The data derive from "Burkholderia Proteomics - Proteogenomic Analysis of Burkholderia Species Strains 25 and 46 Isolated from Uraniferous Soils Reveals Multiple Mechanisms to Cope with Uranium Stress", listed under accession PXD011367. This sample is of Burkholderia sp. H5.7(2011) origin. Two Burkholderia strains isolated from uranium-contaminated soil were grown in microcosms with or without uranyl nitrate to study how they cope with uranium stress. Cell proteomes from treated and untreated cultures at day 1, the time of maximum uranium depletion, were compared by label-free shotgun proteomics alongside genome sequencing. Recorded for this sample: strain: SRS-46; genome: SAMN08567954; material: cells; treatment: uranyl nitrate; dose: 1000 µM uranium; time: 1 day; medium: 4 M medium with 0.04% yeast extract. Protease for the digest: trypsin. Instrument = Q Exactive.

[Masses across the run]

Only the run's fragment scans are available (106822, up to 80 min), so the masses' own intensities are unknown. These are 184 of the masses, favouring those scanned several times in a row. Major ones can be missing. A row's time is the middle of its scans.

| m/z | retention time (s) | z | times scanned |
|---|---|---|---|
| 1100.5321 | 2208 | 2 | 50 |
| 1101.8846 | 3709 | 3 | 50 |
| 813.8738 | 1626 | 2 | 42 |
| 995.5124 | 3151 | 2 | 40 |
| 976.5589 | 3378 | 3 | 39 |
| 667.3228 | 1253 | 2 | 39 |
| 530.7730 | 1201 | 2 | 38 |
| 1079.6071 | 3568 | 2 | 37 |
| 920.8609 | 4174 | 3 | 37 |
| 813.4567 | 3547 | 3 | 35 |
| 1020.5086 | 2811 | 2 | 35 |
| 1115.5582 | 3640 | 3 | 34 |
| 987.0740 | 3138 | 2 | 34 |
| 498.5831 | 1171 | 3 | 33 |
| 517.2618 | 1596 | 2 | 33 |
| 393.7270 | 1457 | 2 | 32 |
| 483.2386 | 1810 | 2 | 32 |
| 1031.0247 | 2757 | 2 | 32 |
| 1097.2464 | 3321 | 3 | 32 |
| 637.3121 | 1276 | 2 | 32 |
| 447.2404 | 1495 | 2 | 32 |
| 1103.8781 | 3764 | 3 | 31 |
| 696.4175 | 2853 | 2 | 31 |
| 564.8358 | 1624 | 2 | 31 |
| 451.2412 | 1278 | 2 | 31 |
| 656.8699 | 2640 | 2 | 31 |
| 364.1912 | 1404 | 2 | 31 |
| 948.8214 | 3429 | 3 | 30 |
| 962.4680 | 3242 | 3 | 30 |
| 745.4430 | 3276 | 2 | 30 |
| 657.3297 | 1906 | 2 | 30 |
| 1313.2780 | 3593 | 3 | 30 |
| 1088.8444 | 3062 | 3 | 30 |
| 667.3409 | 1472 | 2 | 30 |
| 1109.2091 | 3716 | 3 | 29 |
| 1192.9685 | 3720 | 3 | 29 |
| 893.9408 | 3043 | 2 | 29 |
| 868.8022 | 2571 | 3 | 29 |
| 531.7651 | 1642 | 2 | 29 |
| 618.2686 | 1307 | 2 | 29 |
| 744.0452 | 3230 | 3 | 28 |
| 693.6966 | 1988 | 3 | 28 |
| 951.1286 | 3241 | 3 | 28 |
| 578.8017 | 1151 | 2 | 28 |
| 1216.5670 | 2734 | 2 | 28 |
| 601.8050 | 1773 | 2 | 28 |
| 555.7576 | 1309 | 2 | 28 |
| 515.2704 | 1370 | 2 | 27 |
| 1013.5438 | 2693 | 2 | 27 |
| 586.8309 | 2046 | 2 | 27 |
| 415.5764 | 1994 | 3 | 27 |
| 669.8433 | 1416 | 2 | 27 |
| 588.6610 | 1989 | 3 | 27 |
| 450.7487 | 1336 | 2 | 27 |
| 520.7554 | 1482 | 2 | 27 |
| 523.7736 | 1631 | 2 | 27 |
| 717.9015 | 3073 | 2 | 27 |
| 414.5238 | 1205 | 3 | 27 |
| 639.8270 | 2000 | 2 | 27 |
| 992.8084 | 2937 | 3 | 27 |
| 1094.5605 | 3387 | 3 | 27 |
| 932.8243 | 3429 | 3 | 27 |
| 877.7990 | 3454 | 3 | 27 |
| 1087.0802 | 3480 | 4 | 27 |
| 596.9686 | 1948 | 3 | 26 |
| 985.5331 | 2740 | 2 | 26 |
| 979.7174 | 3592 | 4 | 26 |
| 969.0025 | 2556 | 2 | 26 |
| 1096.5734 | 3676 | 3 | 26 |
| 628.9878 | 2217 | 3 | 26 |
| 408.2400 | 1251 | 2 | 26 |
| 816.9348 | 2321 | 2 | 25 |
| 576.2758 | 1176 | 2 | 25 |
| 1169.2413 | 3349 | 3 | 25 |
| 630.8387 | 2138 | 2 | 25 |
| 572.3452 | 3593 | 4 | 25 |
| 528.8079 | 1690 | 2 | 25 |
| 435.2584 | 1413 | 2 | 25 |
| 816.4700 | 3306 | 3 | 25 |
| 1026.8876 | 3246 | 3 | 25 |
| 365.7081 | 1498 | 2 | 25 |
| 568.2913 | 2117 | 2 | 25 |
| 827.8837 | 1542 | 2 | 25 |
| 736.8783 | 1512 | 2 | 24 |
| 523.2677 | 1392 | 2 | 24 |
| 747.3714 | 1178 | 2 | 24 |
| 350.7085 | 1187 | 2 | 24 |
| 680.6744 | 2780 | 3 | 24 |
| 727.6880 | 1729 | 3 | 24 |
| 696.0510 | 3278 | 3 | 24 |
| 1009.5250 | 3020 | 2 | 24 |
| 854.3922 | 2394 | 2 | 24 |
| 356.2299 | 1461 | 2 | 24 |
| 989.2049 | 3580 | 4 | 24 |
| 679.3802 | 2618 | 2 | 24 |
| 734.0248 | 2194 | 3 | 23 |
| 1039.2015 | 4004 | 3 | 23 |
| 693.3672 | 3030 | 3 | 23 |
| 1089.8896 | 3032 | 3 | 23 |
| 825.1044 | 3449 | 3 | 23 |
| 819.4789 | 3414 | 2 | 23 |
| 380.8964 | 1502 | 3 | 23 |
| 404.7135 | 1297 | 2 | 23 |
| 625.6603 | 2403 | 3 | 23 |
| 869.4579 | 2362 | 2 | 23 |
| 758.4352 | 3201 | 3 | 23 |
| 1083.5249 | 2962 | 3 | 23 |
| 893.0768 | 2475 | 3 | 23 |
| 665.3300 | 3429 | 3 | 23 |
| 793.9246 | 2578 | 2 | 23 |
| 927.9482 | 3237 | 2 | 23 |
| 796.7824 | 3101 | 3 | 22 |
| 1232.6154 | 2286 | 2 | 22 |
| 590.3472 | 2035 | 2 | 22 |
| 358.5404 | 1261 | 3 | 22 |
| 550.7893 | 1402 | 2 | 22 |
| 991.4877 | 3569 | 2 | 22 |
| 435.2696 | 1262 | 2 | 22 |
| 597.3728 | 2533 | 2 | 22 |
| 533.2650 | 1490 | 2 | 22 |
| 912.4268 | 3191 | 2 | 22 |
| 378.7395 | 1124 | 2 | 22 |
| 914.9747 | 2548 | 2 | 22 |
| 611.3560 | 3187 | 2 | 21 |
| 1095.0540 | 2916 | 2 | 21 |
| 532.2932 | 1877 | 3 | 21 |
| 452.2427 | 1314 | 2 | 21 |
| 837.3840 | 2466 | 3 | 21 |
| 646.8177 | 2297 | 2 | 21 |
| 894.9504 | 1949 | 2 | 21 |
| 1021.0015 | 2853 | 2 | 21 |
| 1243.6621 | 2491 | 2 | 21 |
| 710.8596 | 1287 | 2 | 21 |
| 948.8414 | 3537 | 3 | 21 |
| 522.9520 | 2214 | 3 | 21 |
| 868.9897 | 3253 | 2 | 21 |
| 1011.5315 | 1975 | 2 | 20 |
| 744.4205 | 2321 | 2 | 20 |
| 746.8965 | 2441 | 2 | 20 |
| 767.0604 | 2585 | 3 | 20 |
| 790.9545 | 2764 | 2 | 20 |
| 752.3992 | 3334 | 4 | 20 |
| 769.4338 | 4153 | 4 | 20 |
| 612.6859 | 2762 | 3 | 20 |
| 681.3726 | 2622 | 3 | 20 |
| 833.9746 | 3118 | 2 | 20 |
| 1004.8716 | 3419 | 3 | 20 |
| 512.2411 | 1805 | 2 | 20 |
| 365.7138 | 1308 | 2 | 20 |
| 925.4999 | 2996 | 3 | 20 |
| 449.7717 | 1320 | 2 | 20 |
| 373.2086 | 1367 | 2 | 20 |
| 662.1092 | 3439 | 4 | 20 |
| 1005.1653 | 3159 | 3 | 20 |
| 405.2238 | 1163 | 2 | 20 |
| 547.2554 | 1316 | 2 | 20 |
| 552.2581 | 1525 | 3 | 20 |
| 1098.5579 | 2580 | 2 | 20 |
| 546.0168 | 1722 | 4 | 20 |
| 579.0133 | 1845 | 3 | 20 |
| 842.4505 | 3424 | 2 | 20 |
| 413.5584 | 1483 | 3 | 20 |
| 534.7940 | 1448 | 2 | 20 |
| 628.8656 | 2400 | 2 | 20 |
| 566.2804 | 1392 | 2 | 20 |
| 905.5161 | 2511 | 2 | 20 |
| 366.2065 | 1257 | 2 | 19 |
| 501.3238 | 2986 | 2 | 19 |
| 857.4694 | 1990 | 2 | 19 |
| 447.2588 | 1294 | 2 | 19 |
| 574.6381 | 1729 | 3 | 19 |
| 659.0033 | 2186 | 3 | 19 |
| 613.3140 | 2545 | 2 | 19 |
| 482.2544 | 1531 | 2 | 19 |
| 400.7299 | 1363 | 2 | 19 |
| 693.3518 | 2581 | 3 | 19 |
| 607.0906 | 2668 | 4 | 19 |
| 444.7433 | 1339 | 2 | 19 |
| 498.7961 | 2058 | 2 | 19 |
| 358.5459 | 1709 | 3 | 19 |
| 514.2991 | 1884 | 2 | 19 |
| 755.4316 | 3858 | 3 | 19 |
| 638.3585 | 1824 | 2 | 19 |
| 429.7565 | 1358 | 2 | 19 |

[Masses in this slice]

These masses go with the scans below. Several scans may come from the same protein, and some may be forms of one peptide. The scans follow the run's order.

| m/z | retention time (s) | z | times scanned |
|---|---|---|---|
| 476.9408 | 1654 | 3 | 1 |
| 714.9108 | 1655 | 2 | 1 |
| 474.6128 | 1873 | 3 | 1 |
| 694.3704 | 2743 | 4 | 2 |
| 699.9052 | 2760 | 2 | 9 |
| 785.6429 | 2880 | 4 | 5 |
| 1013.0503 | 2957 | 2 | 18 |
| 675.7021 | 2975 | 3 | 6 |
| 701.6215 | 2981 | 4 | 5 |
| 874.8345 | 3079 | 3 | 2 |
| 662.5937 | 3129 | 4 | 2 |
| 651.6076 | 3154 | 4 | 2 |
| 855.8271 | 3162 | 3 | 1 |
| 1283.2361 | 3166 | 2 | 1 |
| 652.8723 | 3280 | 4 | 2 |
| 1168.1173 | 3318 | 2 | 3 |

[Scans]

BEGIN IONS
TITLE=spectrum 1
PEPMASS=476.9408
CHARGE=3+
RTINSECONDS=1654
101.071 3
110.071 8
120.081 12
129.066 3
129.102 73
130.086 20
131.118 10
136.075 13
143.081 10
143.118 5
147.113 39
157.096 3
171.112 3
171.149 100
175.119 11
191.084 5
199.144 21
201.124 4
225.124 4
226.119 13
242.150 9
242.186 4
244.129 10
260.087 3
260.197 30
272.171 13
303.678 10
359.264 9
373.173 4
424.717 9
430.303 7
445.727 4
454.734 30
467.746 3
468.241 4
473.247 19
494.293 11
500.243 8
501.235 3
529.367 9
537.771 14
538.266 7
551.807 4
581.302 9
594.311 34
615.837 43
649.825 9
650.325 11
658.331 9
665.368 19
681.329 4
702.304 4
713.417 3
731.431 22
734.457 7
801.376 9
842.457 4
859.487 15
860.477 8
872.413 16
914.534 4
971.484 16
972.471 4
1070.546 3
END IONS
Fragment matches:
147.113	y1 +K
260.197	y2 +L
359.264	y3 +V
430.303	y4 +A
529.367	y5 +V
731.431	y7 +SD
859.487	y8 +Q
494.293	y9 2+ +K
551.807	y10 2+ +D
615.837	y12 2+ +GA
665.368	y13 2+ +V
199.144	b2 +VV
1070.546	b11
129.102	y1-H2O
130.086	y1-NH3
242.186	y2-H2O
713.417	y7-H2O
842.457	y8-NH3
171.149	a2
129.066	internal GA
143.118	internal VA-CO
157.096	internal VG
171.112	internal VA
244.129	internal DK
373.173	internal SDVA
101.071	immonium Q
Proposed peptide: VVGADKQSDVAVLK [0.99]

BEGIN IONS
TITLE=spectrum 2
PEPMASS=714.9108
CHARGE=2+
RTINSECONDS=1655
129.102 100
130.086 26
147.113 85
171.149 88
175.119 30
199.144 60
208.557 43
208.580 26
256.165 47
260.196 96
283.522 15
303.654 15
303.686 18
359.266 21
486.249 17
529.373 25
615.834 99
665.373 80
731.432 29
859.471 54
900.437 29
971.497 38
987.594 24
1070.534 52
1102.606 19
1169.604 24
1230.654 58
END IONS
Same neutral mass as scan 1, in a different charge state and at about the same time. The peaks in common include scan 1's y1, y2, y3, y5, y7, y8, y12 2+ and y13 2+.
Fragment matches:
147.113	y1 +K
260.196	y2 +L
359.266	y3 +V
529.373	y5 +VA
731.432	y7 +SD
859.471	y8 +Q
987.594	y9 +K
1102.606	y10 +D
1230.654	y12 +GA
615.834	y12 2+
665.373	y13 2+ +V
199.144	b2 +VV
256.165	b3 +G
900.437	b9
1070.534	b11 +VA
1169.604	b12 +V
129.102	y1-H2O
130.086	y1-NH3
171.149	a2
Proposed peptide: VVGADKQSDVAVLK [0.99]

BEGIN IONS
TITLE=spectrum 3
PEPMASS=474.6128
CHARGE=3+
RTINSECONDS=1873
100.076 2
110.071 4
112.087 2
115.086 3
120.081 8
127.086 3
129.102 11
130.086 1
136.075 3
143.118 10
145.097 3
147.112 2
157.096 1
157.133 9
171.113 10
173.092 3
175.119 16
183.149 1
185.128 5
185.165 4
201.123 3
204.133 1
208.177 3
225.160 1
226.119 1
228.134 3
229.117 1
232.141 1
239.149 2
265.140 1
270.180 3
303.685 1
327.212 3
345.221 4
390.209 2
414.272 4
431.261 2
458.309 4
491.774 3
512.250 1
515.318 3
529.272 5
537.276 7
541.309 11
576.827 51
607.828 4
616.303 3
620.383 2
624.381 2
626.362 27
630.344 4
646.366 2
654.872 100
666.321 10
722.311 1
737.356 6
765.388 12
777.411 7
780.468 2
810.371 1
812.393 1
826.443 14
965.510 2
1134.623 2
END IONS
Fragment matches:
175.119	y1 +R
529.272	y4 +PQE
265.140	y4 2+
616.303	y5 +S
826.443	y7 +PL
491.774	y8 2+ +R
541.309	y9 2+ +V
576.827	y10 2+ +A
626.362	y11 2+ +V
654.872	y12 2+ +G
171.113	b2 +LG
270.180	b3 +V
512.250	y4-NH3
965.510	y8-NH3
143.118	a2
129.102	internal GV-CO
157.096	internal GV
201.123	internal LS
226.119	internal PQ
228.134	internal GVA
327.212	internal AVR
112.087	immonium R-NH3
Proposed peptide: LGVAVRPLSPQER [0.99]

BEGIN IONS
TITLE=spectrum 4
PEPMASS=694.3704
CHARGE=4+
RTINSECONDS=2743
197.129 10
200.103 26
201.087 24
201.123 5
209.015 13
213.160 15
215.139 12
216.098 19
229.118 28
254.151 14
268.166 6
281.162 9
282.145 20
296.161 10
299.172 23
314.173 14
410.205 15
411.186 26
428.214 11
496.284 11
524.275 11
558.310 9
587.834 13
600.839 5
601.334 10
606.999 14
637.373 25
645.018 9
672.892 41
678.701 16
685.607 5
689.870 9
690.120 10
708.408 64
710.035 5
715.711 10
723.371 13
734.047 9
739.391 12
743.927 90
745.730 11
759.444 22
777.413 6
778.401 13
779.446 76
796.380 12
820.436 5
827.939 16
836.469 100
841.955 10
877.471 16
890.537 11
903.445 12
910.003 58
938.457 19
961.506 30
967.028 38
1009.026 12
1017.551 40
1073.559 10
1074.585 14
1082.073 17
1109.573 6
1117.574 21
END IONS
Fragment matches:
587.834	y12 2+
637.373	y13 2+ +V
672.892	y14 2+ +A
708.408	y15 2+ +A
743.927	y16 2+ +A
496.284	y16 3+
779.446	y17 2+ +A
836.469	y18 2+ +N
910.003	y19 2+ +F
606.999	y19 3+
967.028	y20 2+ +N
645.018	y20 3+
1017.551	y21 2+ +T
678.701	y21 3+
1082.073	y22 2+ +E
1117.574	y23 2+ +A
200.103	b2 +QA
299.172	b3 +V
428.214	b4 +E
1009.026	y21-NH3 2+
1073.559	y22-NH3 2+
281.162	b3-H2O
282.145	b3-NH3
410.205	b4-H2O
411.186	b4-NH3
524.275	b5-NH3
723.371	b7-H2O
938.457	b9-H2O
689.870	precursor-H2O 4+
690.120	precursor-NH3 4+
201.087	internal AE
201.123	internal VE-CO
216.098	internal TN
229.118	internal VE
296.161	internal EIA-H2O
314.173	internal EIA
Proposed peptide: QAVEIAETNFNAAAAVATKAASAAASR[Methyl]R [0.50] or QAVEIAETNFNAAAAVATK[Methyl]AASAAASRR [0.25]
Localization is not certain.

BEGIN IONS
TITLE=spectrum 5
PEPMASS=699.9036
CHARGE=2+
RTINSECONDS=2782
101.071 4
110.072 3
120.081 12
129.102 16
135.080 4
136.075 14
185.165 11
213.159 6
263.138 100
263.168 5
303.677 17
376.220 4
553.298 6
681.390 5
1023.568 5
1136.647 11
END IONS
Fragment matches:
1023.568	y9
1136.647	y10 +L
263.138	b2 +YV
376.220	b3 +L
129.102	y1-H2O
185.165	internal VL-CO
213.159	internal VL
110.072	immonium H
136.075	immonium Y
Proposed peptide: YVLAHLDELVVK [0.60]

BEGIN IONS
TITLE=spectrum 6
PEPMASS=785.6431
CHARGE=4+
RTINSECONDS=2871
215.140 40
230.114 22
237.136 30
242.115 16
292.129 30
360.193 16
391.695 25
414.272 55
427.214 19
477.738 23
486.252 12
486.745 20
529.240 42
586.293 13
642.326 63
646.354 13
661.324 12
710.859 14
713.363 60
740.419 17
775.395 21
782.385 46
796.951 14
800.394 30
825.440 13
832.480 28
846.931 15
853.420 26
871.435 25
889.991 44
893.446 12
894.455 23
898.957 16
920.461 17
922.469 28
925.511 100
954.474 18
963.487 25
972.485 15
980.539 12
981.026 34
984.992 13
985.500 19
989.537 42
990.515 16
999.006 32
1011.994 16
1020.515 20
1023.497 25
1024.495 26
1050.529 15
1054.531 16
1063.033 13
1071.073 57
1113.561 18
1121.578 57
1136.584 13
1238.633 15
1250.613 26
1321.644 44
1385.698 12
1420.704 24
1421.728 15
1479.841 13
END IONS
Fragment matches:
646.354	y5
775.395	y6 +E
846.931	y14 2+
920.461	y15 2+ +F
984.992	y16 2+ +E
1020.515	y17 2+ +A
237.136	b2 +HV
529.240	b4 +YE
642.326	b5 +I
713.363	b6 +A
800.394	b7 +S
871.435	b8 +A
972.485	b9 +T
486.745	b9 2+
586.293	b11 2+ +QA
1011.994	y17-NH3 2+
782.385	b7-H2O
391.695	b7-H2O 2+
853.420	b8-H2O
427.214	b8-H2O 2+
954.474	b9-H2O
477.738	b9-H2O 2+
230.114	internal ASA
985.500	y16 2+ isotope
Proposed peptide: HVYEIASATQAEFAKVAE[Carbamidomethyl]AQYEEQNKK [0.50] or HVYEIASATQAEFAK[Carbamidomethyl]VAEAQYEEQNKK [0.15]
Localization is not certain.

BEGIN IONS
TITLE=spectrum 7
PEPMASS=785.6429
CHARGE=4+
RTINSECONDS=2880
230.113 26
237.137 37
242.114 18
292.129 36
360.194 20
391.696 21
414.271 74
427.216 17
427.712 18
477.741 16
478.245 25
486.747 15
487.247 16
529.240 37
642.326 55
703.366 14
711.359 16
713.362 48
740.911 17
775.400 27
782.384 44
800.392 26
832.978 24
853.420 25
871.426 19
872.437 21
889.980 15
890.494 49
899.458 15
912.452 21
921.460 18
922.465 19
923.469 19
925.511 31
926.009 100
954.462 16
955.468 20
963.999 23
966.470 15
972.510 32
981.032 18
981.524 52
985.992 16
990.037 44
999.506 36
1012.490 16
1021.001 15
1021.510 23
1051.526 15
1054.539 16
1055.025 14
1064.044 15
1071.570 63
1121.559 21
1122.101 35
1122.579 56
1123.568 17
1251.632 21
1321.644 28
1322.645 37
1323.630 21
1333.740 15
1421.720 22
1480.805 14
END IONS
Fragment matches:
775.400	y6
1323.630	y10
237.137	b2 +HV
529.240	b4 +YE
642.326	b5 +I
713.362	b6 +A
800.392	b7 +S
871.426	b8 +A
486.747	b9 2+ +T
782.384	b7-H2O
391.696	b7-H2O 2+
853.420	b8-H2O
427.216	b8-H2O 2+
954.462	b9-H2O
477.741	b9-H2O 2+
230.113	internal ASA
487.247	b9 2+ isotope
872.437	b8 isotope
Proposed peptide: HVYEIASATQAEFAKVAE[Carbamidomethyl]AQYEEQNKK [0.20] or HVYEIASATQAEFAKVAEAQYEE[Carbamidomethyl]QNKK [0.10] or HVYEIASATQAE[Carbamidomethyl]FAKVAEAQYEEQNKK [0.05]
Localization is not certain.

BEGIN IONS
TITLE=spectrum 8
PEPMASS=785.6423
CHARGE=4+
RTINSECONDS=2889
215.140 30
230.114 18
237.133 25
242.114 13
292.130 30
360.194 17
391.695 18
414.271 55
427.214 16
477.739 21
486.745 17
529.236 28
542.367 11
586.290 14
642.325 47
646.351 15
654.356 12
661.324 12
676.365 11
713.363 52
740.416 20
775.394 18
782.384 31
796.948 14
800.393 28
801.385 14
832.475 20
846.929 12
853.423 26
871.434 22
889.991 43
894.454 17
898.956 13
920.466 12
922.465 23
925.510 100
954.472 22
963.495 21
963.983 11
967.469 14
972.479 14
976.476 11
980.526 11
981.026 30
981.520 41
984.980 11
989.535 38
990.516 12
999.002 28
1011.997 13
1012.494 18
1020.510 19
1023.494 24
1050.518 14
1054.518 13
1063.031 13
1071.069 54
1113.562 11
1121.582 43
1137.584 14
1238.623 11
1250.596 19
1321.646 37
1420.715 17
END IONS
Fragment matches:
646.351	y5
775.394	y6 +E
846.929	y14 2+
920.466	y15 2+ +F
984.980	y16 2+ +E
1020.510	y17 2+ +A
237.133	b2 +HV
529.236	b4 +YE
642.325	b5 +I
713.363	b6 +A
800.393	b7 +S
871.434	b8 +A
972.479	b9 +T
486.745	b9 2+
586.290	b11 2+ +QA
976.476	y16-NH3 2+
1011.997	y17-NH3 2+
782.384	b7-H2O
391.695	b7-H2O 2+
853.423	b8-H2O
427.214	b8-H2O 2+
954.472	b9-H2O
477.739	b9-H2O 2+
230.114	internal ASA
1012.494	y17-NH3 2+ isotope
Proposed peptide: HVYEIASATQAEFAKVAE[Carbamidomethyl]AQYEEQNKK [0.55] or HVYEIASATQAEFAK[Carbamidomethyl]VAEAQYEEQNKK [0.15]
Localization is not certain.

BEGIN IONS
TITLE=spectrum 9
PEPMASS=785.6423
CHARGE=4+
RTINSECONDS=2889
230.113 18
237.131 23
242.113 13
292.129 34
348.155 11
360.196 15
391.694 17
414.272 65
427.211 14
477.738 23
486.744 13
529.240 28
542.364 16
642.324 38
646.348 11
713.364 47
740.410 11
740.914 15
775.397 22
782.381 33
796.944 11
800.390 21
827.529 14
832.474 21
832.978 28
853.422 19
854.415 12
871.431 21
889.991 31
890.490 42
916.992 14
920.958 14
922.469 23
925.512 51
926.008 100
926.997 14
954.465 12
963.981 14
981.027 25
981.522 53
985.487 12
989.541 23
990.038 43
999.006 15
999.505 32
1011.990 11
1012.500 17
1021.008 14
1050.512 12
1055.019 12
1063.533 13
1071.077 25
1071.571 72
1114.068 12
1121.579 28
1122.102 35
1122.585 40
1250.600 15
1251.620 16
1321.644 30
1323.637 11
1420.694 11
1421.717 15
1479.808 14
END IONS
Fragment matches:
646.348	y5
775.397	y6 +E
1323.637	y10
237.131	b2 +HV
529.240	b4 +YE
642.324	b5 +I
713.364	b6 +A
800.390	b7 +S
871.431	b8 +A
486.744	b9 2+ +T
1011.990	y17-NH3 2+
782.381	b7-H2O
391.694	b7-H2O 2+
853.422	b8-H2O
427.211	b8-H2O 2+
954.465	b9-H2O
477.738	b9-H2O 2+
230.113	internal ASA
348.155	internal AEF
1012.500	y17-NH3 2+ isotope
Proposed peptide: HVYEIASATQAEFAKVAE[Carbamidomethyl]AQYEEQNKK [0.25] or HVYEIASATQAE[Carbamidomethyl]FAKVAEAQYEEQNKK [0.05]
Localization is not certain.

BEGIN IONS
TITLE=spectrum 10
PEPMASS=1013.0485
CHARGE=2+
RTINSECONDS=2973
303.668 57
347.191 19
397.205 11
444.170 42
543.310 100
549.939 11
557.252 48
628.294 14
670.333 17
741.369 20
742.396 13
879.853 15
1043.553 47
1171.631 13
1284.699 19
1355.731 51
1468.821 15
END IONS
Fragment matches:
347.191	y3 +AEK
543.310	y5 +PV
1043.553	y10
1171.631	y11 +Q
1284.699	y12 +L
1355.731	y13 +A
1468.821	y14 +I
444.170	b4
557.252	b5 +L
670.333	b6 +I
741.369	b7 +A
397.205	internal PVAE
Proposed peptide: DAQELIALQASLTQPVAEK [0.90]

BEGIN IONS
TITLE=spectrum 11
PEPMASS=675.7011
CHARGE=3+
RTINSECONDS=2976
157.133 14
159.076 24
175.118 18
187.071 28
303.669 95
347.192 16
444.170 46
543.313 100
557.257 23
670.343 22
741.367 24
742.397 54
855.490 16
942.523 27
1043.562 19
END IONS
Same neutral mass as scan 10, in a different charge state and at about the same time. Shared peaks include that scan's b4, b5, b6, b7, y3, y5 and y10.
Fragment matches:
347.192	y3 +AEK
543.313	y5 +PV
1043.562	y10
187.071	b2 +DA
444.170	b4 +QE
557.257	b5 +L
670.343	b6 +I
741.367	b7 +A
159.076	a2
Proposed peptide: DAQELIALQASLTQPVAEK [0.90]

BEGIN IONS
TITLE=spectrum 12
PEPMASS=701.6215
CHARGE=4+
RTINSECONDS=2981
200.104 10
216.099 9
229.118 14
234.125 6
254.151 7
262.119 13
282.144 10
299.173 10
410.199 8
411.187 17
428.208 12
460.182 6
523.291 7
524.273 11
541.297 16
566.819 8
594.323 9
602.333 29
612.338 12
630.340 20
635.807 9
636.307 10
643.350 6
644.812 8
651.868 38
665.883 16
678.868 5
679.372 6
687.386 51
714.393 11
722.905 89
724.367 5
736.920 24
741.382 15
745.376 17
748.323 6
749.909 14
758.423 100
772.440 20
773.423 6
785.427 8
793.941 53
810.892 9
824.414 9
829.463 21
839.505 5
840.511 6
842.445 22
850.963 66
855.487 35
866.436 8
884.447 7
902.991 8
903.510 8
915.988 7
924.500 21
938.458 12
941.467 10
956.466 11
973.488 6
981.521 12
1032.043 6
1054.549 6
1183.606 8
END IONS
Fragment matches:
566.819	y11 2+
602.333	y12 2+ +A
651.868	y13 2+ +V
687.386	y14 2+ +A
722.905	y15 2+ +A
758.423	y16 2+ +A
793.941	y17 2+ +A
850.963	y18 2+ +N
924.500	y19 2+ +F
981.521	y20 2+ +N
1032.043	y21 2+ +T
200.104	b2 +QA
299.173	b3 +V
541.297	b5 +EI
612.338	b6 +A
741.382	b7 +E
956.466	b9 +TN
643.350	y13-NH3 2+
678.868	y14-NH3 2+
714.393	y15-NH3 2+
749.909	y16-NH3 2+
785.427	y17-NH3 2+
915.988	y19-NH3 2+
282.144	b3-NH3
411.187	b4-NH3
523.291	b5-H2O
524.273	b5-NH3
594.323	b6-H2O
824.414	b8-H2O
938.458	b9-H2O
216.099	internal TN
229.118	internal VE
234.125	internal NF-CO
262.119	internal NF
679.372	y14-NH3 2+ isotope
Proposed peptide: QAVEIAETNFNAAAAVATK[Carbamyl]AASAAASRR [0.85]

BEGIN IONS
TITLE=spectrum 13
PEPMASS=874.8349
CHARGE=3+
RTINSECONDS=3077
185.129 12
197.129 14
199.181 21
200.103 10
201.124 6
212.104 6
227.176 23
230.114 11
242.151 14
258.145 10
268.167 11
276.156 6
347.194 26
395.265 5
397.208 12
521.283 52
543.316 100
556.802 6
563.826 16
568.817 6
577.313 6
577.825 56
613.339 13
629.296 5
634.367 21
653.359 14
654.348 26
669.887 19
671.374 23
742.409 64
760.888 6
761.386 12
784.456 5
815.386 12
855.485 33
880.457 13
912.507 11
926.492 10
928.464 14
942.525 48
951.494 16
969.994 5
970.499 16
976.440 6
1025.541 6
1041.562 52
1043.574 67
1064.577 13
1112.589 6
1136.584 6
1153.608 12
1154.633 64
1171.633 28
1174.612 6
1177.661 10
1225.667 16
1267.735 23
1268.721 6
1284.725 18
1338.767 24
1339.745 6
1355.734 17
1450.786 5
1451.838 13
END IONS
Compared with scan 10, the neutral mass is about 597.40 Da heavier. Recurring here: that scan's y3, y5, y10, y11 and y12. Moved by the same mass: that scan's b4 to 1041.562 (b9 here), b5 to 1154.633 (b10 here), b6 to 1267.735 (b11 here), b7 to 1338.767 (b12 here).
Fragment matches:
276.156	y2 +EK
347.194	y3 +A
543.316	y5 +PV
671.374	y6 +Q
1043.574	y10
1171.633	y11 +Q
1284.725	y12 +L
227.176	b2 +LL
784.456	b7
912.507	b8 +Q
1041.562	b9 +E
521.283	b9 2+
1154.633	b10 +L
577.825	b10 2+
1267.735	b11 +I
634.367	b11 2+
1338.767	b12 +A
669.887	b12 2+
1451.838	b13 +L
258.145	y2-H2O
653.359	y6-H2O
654.348	y6-NH3
577.313	y11-H2O 2+
395.265	b4-H2O
568.817	b10-H2O 2+
199.181	a2
185.129	internal IA
197.129	internal PV
200.103	internal AQ
201.124	internal LS
212.104	internal TQ-H2O
230.114	internal TQ
242.151	internal LQ
268.167	internal PVA
397.208	internal PVAE
Proposed peptide: LLSVKD[Carbamidomethyl]AQELIALQASLTQPVAEK [0.50] or LLSVK[Carbamidomethyl]DAQELIALQASLTQPVAEK [0.15] or LLSVKDAQE[Carbamidomethyl]LIALQASLTQPVAEK [0.05]
Localization is not certain.

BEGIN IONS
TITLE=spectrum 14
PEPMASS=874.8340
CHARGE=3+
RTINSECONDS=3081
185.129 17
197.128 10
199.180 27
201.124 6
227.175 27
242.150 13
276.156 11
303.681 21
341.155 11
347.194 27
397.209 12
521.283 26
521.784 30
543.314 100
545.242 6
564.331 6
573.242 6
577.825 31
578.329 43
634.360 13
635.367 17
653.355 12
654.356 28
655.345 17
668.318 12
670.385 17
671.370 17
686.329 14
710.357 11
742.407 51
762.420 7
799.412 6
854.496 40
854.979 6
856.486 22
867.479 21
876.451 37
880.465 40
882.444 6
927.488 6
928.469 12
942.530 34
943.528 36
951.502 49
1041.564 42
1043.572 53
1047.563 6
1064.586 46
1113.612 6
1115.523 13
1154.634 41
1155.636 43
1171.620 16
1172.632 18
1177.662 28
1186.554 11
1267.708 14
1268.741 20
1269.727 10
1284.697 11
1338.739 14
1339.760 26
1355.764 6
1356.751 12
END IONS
Fragment matches:
276.156	y2 +EK
347.194	y3 +A
543.314	y5 +PV
671.370	y6 +Q
1043.572	y10
1171.620	y11 +Q
1284.697	y12 +L
1355.764	y13 +A
227.175	b2 +LL
1041.564	b9
521.283	b9 2+
1154.634	b10 +L
577.825	b10 2+
1267.708	b11 +I
634.360	b11 2+
1338.739	b12 +A
653.355	y6-H2O
654.356	y6-NH3
867.479	y8-H2O
199.180	a2
397.209	internal PVAE
521.784	b9 2+ isotope
578.329	b10 2+ isotope
1155.636	b10 isotope
1172.632	y11 isotope
Proposed peptide: LLSVKD[Carbamidomethyl]AQELIALQASLTQPVAEK [0.15] or LLSVKDAQE[Carbamidomethyl]LIALQASLTQPVAEK [0.15] or LLSVK[Carbamidomethyl]DAQELIALQASLTQPVAEK [0.05]
Localization is not certain.

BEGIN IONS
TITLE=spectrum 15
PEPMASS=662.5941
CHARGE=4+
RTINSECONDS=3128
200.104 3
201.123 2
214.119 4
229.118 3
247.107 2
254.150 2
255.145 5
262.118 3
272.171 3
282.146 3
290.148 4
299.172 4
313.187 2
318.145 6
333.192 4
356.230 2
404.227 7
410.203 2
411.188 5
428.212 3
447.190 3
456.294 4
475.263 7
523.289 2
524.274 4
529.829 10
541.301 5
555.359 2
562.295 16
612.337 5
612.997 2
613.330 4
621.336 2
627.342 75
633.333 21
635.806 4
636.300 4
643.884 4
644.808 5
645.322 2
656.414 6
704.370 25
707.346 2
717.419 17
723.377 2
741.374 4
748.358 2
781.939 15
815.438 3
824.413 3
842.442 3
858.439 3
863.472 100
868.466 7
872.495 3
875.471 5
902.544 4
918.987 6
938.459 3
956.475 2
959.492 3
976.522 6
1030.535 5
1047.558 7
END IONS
Against scan 12, the neutral mass is about 156.11 Da lighter. Shared peaks include scan 12's b2, b3, b5, b6, b7 and b9.
Fragment matches:
333.192	y3 +ASR
404.227	y4 +A
475.263	y5 +A
562.295	y6 +S
633.333	y7 +A
704.370	y8 +A
875.471	y9 +K[Carbamyl]
976.522	y10 +T
1047.558	y11 +A
200.104	b2 +QA
299.172	b3 +V
428.212	b4 +E
541.301	b5 +I
612.337	b6 +A
741.374	b7 +E
956.475	b9 +TN
858.439	y9-NH3
959.492	y10-NH3
1030.535	y11-NH3
282.146	b3-NH3
410.203	b4-H2O
411.188	b4-NH3
523.289	b5-H2O
824.413	b8-H2O
938.459	b9-H2O
214.119	internal AAA
313.187	internal AAAV
Proposed peptide: QAVEIAETNFNAAAAVATK[Carbamyl]AASAAASR [0.90]

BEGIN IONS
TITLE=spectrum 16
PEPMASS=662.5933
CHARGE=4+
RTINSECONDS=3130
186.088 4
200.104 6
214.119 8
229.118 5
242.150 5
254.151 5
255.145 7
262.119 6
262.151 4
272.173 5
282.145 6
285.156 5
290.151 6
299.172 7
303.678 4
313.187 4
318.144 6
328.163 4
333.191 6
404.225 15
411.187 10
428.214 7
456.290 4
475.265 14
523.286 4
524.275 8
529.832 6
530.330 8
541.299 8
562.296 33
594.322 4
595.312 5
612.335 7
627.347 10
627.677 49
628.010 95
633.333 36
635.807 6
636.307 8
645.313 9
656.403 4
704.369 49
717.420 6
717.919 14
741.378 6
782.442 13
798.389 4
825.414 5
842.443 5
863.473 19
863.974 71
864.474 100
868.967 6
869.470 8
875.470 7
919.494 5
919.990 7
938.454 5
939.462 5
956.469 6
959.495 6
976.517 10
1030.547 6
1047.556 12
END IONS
The same precursor as scan 15 and at about the same time. Recurring here: scan 15's y4, y5, y6, y7, y8, y9, y10 and y11.
Fragment matches:
262.151	y2 +SR
333.191	y3 +A
404.225	y4 +A
475.265	y5 +A
562.296	y6 +S
633.333	y7 +A
704.369	y8 +A
875.470	y9 +K[Carbamyl]
976.517	y10 +T
1047.556	y11 +A
200.104	b2 +QA
299.172	b3 +V
428.214	b4 +E
541.299	b5 +I
612.335	b6 +A
741.378	b7 +E
956.469	b9 +TN
959.495	y10-NH3
282.145	b3-NH3
411.187	b4-NH3
523.286	b5-H2O
594.322	b6-H2O
595.312	b6-NH3
938.454	b9-H2O
214.119	internal AAA
242.150	internal AAV
285.156	internal AAAA
313.187	internal AAAV
328.163	internal NAAA
939.462	b9-H2O isotope
Proposed peptide: QAVEIAETNFNAAAAVATK[Carbamyl]AASAAASR [0.90]

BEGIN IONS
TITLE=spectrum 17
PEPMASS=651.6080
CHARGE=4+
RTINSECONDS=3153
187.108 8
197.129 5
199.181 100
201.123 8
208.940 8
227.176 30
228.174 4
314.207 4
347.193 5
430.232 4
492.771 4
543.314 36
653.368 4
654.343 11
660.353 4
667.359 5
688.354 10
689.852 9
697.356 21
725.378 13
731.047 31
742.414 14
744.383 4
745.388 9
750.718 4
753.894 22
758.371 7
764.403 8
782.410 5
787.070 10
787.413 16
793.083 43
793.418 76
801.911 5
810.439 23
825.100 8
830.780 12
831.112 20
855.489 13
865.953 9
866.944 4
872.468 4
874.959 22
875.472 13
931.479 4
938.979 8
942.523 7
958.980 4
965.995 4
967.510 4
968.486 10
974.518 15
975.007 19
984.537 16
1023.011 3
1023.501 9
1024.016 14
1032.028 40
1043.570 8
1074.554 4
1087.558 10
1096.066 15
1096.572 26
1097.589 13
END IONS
Fragment matches: none
Proposed peptide: not identified

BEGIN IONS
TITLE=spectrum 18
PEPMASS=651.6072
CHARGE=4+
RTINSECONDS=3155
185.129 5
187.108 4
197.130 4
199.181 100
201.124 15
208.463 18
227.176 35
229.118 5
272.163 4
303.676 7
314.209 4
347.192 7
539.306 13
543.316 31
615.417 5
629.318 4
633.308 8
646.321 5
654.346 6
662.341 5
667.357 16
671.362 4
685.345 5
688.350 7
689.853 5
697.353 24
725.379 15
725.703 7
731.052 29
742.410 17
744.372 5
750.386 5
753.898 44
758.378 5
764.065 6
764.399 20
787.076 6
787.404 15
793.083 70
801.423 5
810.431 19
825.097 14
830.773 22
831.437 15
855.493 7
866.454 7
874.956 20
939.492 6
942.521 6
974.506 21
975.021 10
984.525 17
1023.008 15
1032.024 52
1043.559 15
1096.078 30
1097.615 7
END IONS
Fragment matches: none
Proposed peptide: no peptide assigned

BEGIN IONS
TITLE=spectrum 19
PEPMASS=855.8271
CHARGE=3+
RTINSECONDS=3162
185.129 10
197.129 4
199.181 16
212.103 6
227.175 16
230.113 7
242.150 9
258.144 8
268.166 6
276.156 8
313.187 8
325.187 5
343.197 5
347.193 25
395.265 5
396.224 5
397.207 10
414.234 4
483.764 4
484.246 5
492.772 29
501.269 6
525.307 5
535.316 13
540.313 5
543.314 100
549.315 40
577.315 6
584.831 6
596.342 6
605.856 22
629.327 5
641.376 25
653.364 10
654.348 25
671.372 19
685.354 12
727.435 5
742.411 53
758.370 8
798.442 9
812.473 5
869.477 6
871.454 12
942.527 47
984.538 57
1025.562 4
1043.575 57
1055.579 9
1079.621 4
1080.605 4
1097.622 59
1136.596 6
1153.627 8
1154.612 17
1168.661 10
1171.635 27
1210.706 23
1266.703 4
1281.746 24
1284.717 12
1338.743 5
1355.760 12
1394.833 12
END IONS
Compared with scan 10, the neutral mass is about 540.38 Da heavier. Shared peaks include that scan's y3, y5, y10, y11, y12 and y13. Shifted by that mass: that scan's b4 to 984.538 (b9 here), b5 to 1097.622 (b10 here), b6 to 1210.706 (b11 here), b7 to 1281.746 (b12 here).
Fragment matches:
276.156	y2 +EK
347.193	y3 +A
543.314	y5 +PV
671.372	y6 +Q
1043.575	y10
1171.635	y11 +Q
1284.717	y12 +L
1355.760	y13 +A
227.175	b2 +LL
727.435	b7
984.538	b9 +QE
492.772	b9 2+
1097.622	b10 +L
549.315	b10 2+
1210.706	b11 +I
605.856	b11 2+
1281.746	b12 +A
641.376	b12 2+
1394.833	b13 +L
258.144	y2-H2O
525.307	y5-H2O
653.364	y6-H2O
654.348	y6-NH3
1025.562	y10-H2O
1153.627	y11-H2O
1154.612	y11-NH3
577.315	y11-H2O 2+
1266.703	y12-H2O
395.265	b4-H2O
483.764	b9-H2O 2+
1079.621	b10-H2O
1080.605	b10-NH3
540.313	b10-H2O 2+
199.181	a2
185.129	internal IA
197.129	internal PV
212.103	internal TQ-H2O
230.113	internal TQ
242.150	internal LQ
268.166	internal PVA
313.187	internal ALQ
325.187	internal QPV
343.197	internal VKD
396.224	internal QPVA
397.207	internal PVAE
414.234	internal VKDA
Proposed peptide: LLSVKDAQELIALQASLTQPVAEK [0.99]

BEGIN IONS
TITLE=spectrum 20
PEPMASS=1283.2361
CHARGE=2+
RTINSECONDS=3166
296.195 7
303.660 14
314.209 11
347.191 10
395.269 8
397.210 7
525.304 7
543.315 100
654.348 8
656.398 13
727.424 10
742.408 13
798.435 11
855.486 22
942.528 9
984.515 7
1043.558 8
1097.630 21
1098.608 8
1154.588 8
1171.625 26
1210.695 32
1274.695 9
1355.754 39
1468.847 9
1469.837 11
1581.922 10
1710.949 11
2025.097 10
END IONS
The same neutral mass as scan 19, in a different charge state and at about the same time. Recurring here: scan 19's b7, b10, b11, y3, y5, y10, y11 and y13.
Fragment matches:
347.191	y3 +AEK
543.315	y5 +PV
1043.558	y10
1171.625	y11 +Q
1355.754	y13 +AL
1468.847	y14 +I
1581.922	y15 +L
1710.949	y16 +E
2025.097	y19 +DAQ
314.209	b3 +LLS
656.398	b6 +VKD
727.424	b7 +A
855.486	b8 +Q
1097.630	b10 +EL
1210.695	b11 +I
525.304	y5-H2O
654.348	y6-NH3
1154.588	y11-NH3
296.195	b3-H2O
395.269	b4-H2O
1274.695	precursor-NH3 2+
397.210	internal PVAE
Proposed peptide: LLSVKDAQELIALQASLTQPVAEK [0.99]

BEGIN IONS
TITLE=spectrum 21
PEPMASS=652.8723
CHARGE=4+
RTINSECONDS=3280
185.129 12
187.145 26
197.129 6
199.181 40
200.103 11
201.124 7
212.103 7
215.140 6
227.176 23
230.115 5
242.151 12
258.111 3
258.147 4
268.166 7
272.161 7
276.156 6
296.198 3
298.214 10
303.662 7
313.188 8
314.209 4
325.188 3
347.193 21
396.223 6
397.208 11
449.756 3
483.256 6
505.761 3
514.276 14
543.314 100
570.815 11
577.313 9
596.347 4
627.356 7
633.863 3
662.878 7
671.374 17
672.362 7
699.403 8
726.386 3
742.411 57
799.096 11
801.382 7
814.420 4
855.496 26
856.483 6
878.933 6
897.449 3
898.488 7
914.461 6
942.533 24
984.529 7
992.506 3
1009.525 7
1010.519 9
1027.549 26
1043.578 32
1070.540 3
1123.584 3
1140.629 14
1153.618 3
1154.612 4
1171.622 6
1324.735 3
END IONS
Compared with scan 19, this peptide measures about 43.00 Da heavier. Recurring here: that scan's b2, y2, y3, y5, y6, y10 and y11. Shifted by that mass, divided by the ion's charge: scan 19's b9 to 1027.549, b9 2+ to 514.276, b10 to 1140.629, b10 2+ to 570.815, b11 2+ to 627.356.
Fragment matches:
276.156	y2 +EK
347.193	y3 +A
543.314	y5 +PV
272.161	y5 2+
671.374	y6 +Q
1043.578	y10
1171.622	y11 +Q
227.176	b2 +LL
314.209	b3 +S
699.403	b6 +VK[Carbamyl]D
449.756	b8 2+ +AQ
1027.549	b9 +E
514.276	b9 2+
1140.629	b10 +L
570.815	b10 2+
627.356	b11 2+ +I
1324.735	b12 +A
662.878	b12 2+
258.147	y2-H2O
1153.618	y11-H2O
1154.612	y11-NH3
577.313	y11-H2O 2+
633.863	y12-H2O 2+
296.198	b3-H2O
1009.525	b9-H2O
1010.519	b9-NH3
505.761	b9-NH3 2+
199.181	a2
185.129	internal IA
187.145	internal LT-CO
197.129	internal PV
200.103	internal AQ
201.124	internal LS
212.103	internal TQ-H2O
215.140	internal LT
230.115	internal TQ
242.151	internal LQ
258.111	internal QE
268.166	internal PVA
298.214	internal LIA
313.188	internal ALQ
325.188	internal QPV
396.223	internal QPVA
397.208	internal PVAE
Proposed peptide: LLSVK[Carbamyl]DAQELIALQASLTQPVAEK [0.65]

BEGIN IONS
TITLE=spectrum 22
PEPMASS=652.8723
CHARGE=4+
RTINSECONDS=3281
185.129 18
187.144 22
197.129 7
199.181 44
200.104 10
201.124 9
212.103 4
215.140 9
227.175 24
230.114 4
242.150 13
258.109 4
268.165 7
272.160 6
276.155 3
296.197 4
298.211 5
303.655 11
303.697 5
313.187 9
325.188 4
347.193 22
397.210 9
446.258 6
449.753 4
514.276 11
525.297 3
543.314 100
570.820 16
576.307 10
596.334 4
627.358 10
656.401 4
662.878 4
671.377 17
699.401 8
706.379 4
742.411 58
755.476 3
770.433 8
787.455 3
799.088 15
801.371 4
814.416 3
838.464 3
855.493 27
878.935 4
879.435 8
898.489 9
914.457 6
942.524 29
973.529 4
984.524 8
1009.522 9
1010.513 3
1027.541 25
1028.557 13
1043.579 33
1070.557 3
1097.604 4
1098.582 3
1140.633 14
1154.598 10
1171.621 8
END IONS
Relative to scan 19, the neutral mass is about 43.00 Da heavier. The peaks in common include that scan's b2, y2, y3, y5, y6, y10 and y11. Moved by the same mass, divided by the ion's charge: that scan's b7 to 770.433, b9 to 1027.541, b9 2+ to 514.276, b10 to 1140.633, b10 2+ to 570.820.
Fragment matches:
276.155	y2 +EK
347.193	y3 +A
446.258	y4 +V
543.314	y5 +P
272.160	y5 2+
671.377	y6 +Q
1043.579	y10
1171.621	y11 +Q
1098.582	y20 2+
227.175	b2 +LL
699.401	b6
770.433	b7 +A
898.489	b8 +Q
449.753	b8 2+
1027.541	b9 +E
514.276	b9 2+
1140.633	b10 +L
570.820	b10 2+
627.358	b11 2+ +I
662.878	b12 2+ +A
525.297	y5-H2O
1154.598	y11-NH3
296.197	b3-H2O
1009.522	b9-H2O
1010.513	b9-NH3
199.181	a2
185.129	internal IA
187.144	internal LT-CO
197.129	internal PV
200.104	internal AQ
201.124	internal LS
212.103	internal TQ-H2O
215.140	internal LT
230.114	internal TQ
242.150	internal LQ
258.109	internal QE
268.165	internal PVA
298.211	internal LIA
313.187	internal ALQ
325.188	internal QPV
397.210	internal PVAE
Proposed peptide: LLSVK[Carbamyl]DAQELIALQASLTQPVAEK [0.65]

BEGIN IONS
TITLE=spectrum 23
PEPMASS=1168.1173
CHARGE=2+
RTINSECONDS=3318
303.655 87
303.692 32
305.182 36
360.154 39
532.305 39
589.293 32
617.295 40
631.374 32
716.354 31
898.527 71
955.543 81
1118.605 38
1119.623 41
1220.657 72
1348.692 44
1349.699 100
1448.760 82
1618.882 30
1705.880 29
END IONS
Fragment matches:
305.182	y3 +SAK
532.305	y5 +NI
631.374	y6 +V
898.527	y9 +PAV
955.543	y10 +G
1118.605	y11 +Y
1348.692	y13 +ET
360.154	internal PDF
Proposed peptide: TGIPDFSGLVETYGPAVVNISAK [0.90]

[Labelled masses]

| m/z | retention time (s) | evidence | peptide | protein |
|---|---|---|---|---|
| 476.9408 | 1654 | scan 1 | VVGADKQSDVAVLK | Probable periplasmic serine endoprotease DegP-like (A0A105IQ07) |
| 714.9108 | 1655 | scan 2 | VVGADKQSDVAVLK | Probable periplasmic serine endoprotease DegP-like (A0A105IQ07) |
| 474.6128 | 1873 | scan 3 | LGVAVRPLSPQER | Probable periplasmic serine endoprotease DegP-like (A0A105IQ07) |
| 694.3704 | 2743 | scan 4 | QAVEIAETNFNAAAAVATKAASAAASR[Methyl]R (only a guess) | a variant or close relative of Phasin (PHA-granule associated protein) (A0A0J5WHF0), if the peptide is right |
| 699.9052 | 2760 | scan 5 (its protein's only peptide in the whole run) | YVLAHLDELVVK (uncertain) | Circularly permuted ATP-grasp type 2 domain-containing protein (A0A2S8ITG8), if the peptide is right (rests on one peptide) |
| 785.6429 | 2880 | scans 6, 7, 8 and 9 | HVYEIASATQAEFAKVAE[Carbamidomethyl]AQYEEQNKK (uncertain) | a variant or close relative of Phasin (PHA-granule associated protein) (A0A0J5WHF0), if the peptide is right |
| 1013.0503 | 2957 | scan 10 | DAQELIALQASLTQPVAEK | a variant or close relative of Phasin (PHA-granule associated protein) (A0A0J5WHF0) |
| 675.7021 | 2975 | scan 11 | DAQELIALQASLTQPVAEK | a variant or close relative of Phasin (PHA-granule associated protein) (A0A0J5WHF0) |
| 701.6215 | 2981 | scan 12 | QAVEIAETNFNAAAAVATK[Carbamyl]AASAAASRR | a variant or close relative of Phasin (PHA-granule associated protein) (A0A0J5WHF0) |
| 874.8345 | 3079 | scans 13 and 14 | LLSVKD[Carbamidomethyl]AQELIALQASLTQPVAEK (uncertain) | a variant or close relative of Phasin (PHA-granule associated protein) (A0A0J5WHF0), if the peptide is right |
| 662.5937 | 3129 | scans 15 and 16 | QAVEIAETNFNAAAAVATK[Carbamyl]AASAAASR | a variant or close relative of Phasin (PHA-granule associated protein) (A0A0J5WHF0) |
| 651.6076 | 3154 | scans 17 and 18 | unassigned | - |
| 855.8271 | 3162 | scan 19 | LLSVKDAQELIALQASLTQPVAEK | a variant or close relative of Phasin (PHA-granule associated protein) (A0A0J5WHF0) |
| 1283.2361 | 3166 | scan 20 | LLSVKDAQELIALQASLTQPVAEK | a variant or close relative of Phasin (PHA-granule associated protein) (A0A0J5WHF0) |
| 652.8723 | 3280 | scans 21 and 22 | LLSVK[Carbamyl]DAQELIALQASLTQPVAEK (uncertain) | a variant or close relative of Phasin (PHA-granule associated protein) (A0A0J5WHF0), if the peptide is right |
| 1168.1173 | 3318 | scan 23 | TGIPDFSGLVETYGPAVVNISAK | Probable periplasmic serine endoprotease DegP-like (A0A105IQ07) |

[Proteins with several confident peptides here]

- Scans 1, 2, 3 and 23: 3 peptides of Probable periplasmic serine endoprotease DegP-like (WL73_10640, A0A105IQ07, Burkholderia ubonensis). These scans cover residues 52-74, 164-177 and 410-422 of its 494 residues.
- Scans 10, 11, 12, 15, 16, 19 and 20: 4 peptides of Phasin (PHA-granule associated protein) (VL15_23155, A0A0J5WHF0, Burkholderia cepacia) or of its close relatives. Scans 4, 6, 7, 8, 9, 13, 14, 21 and 22 may belong here too.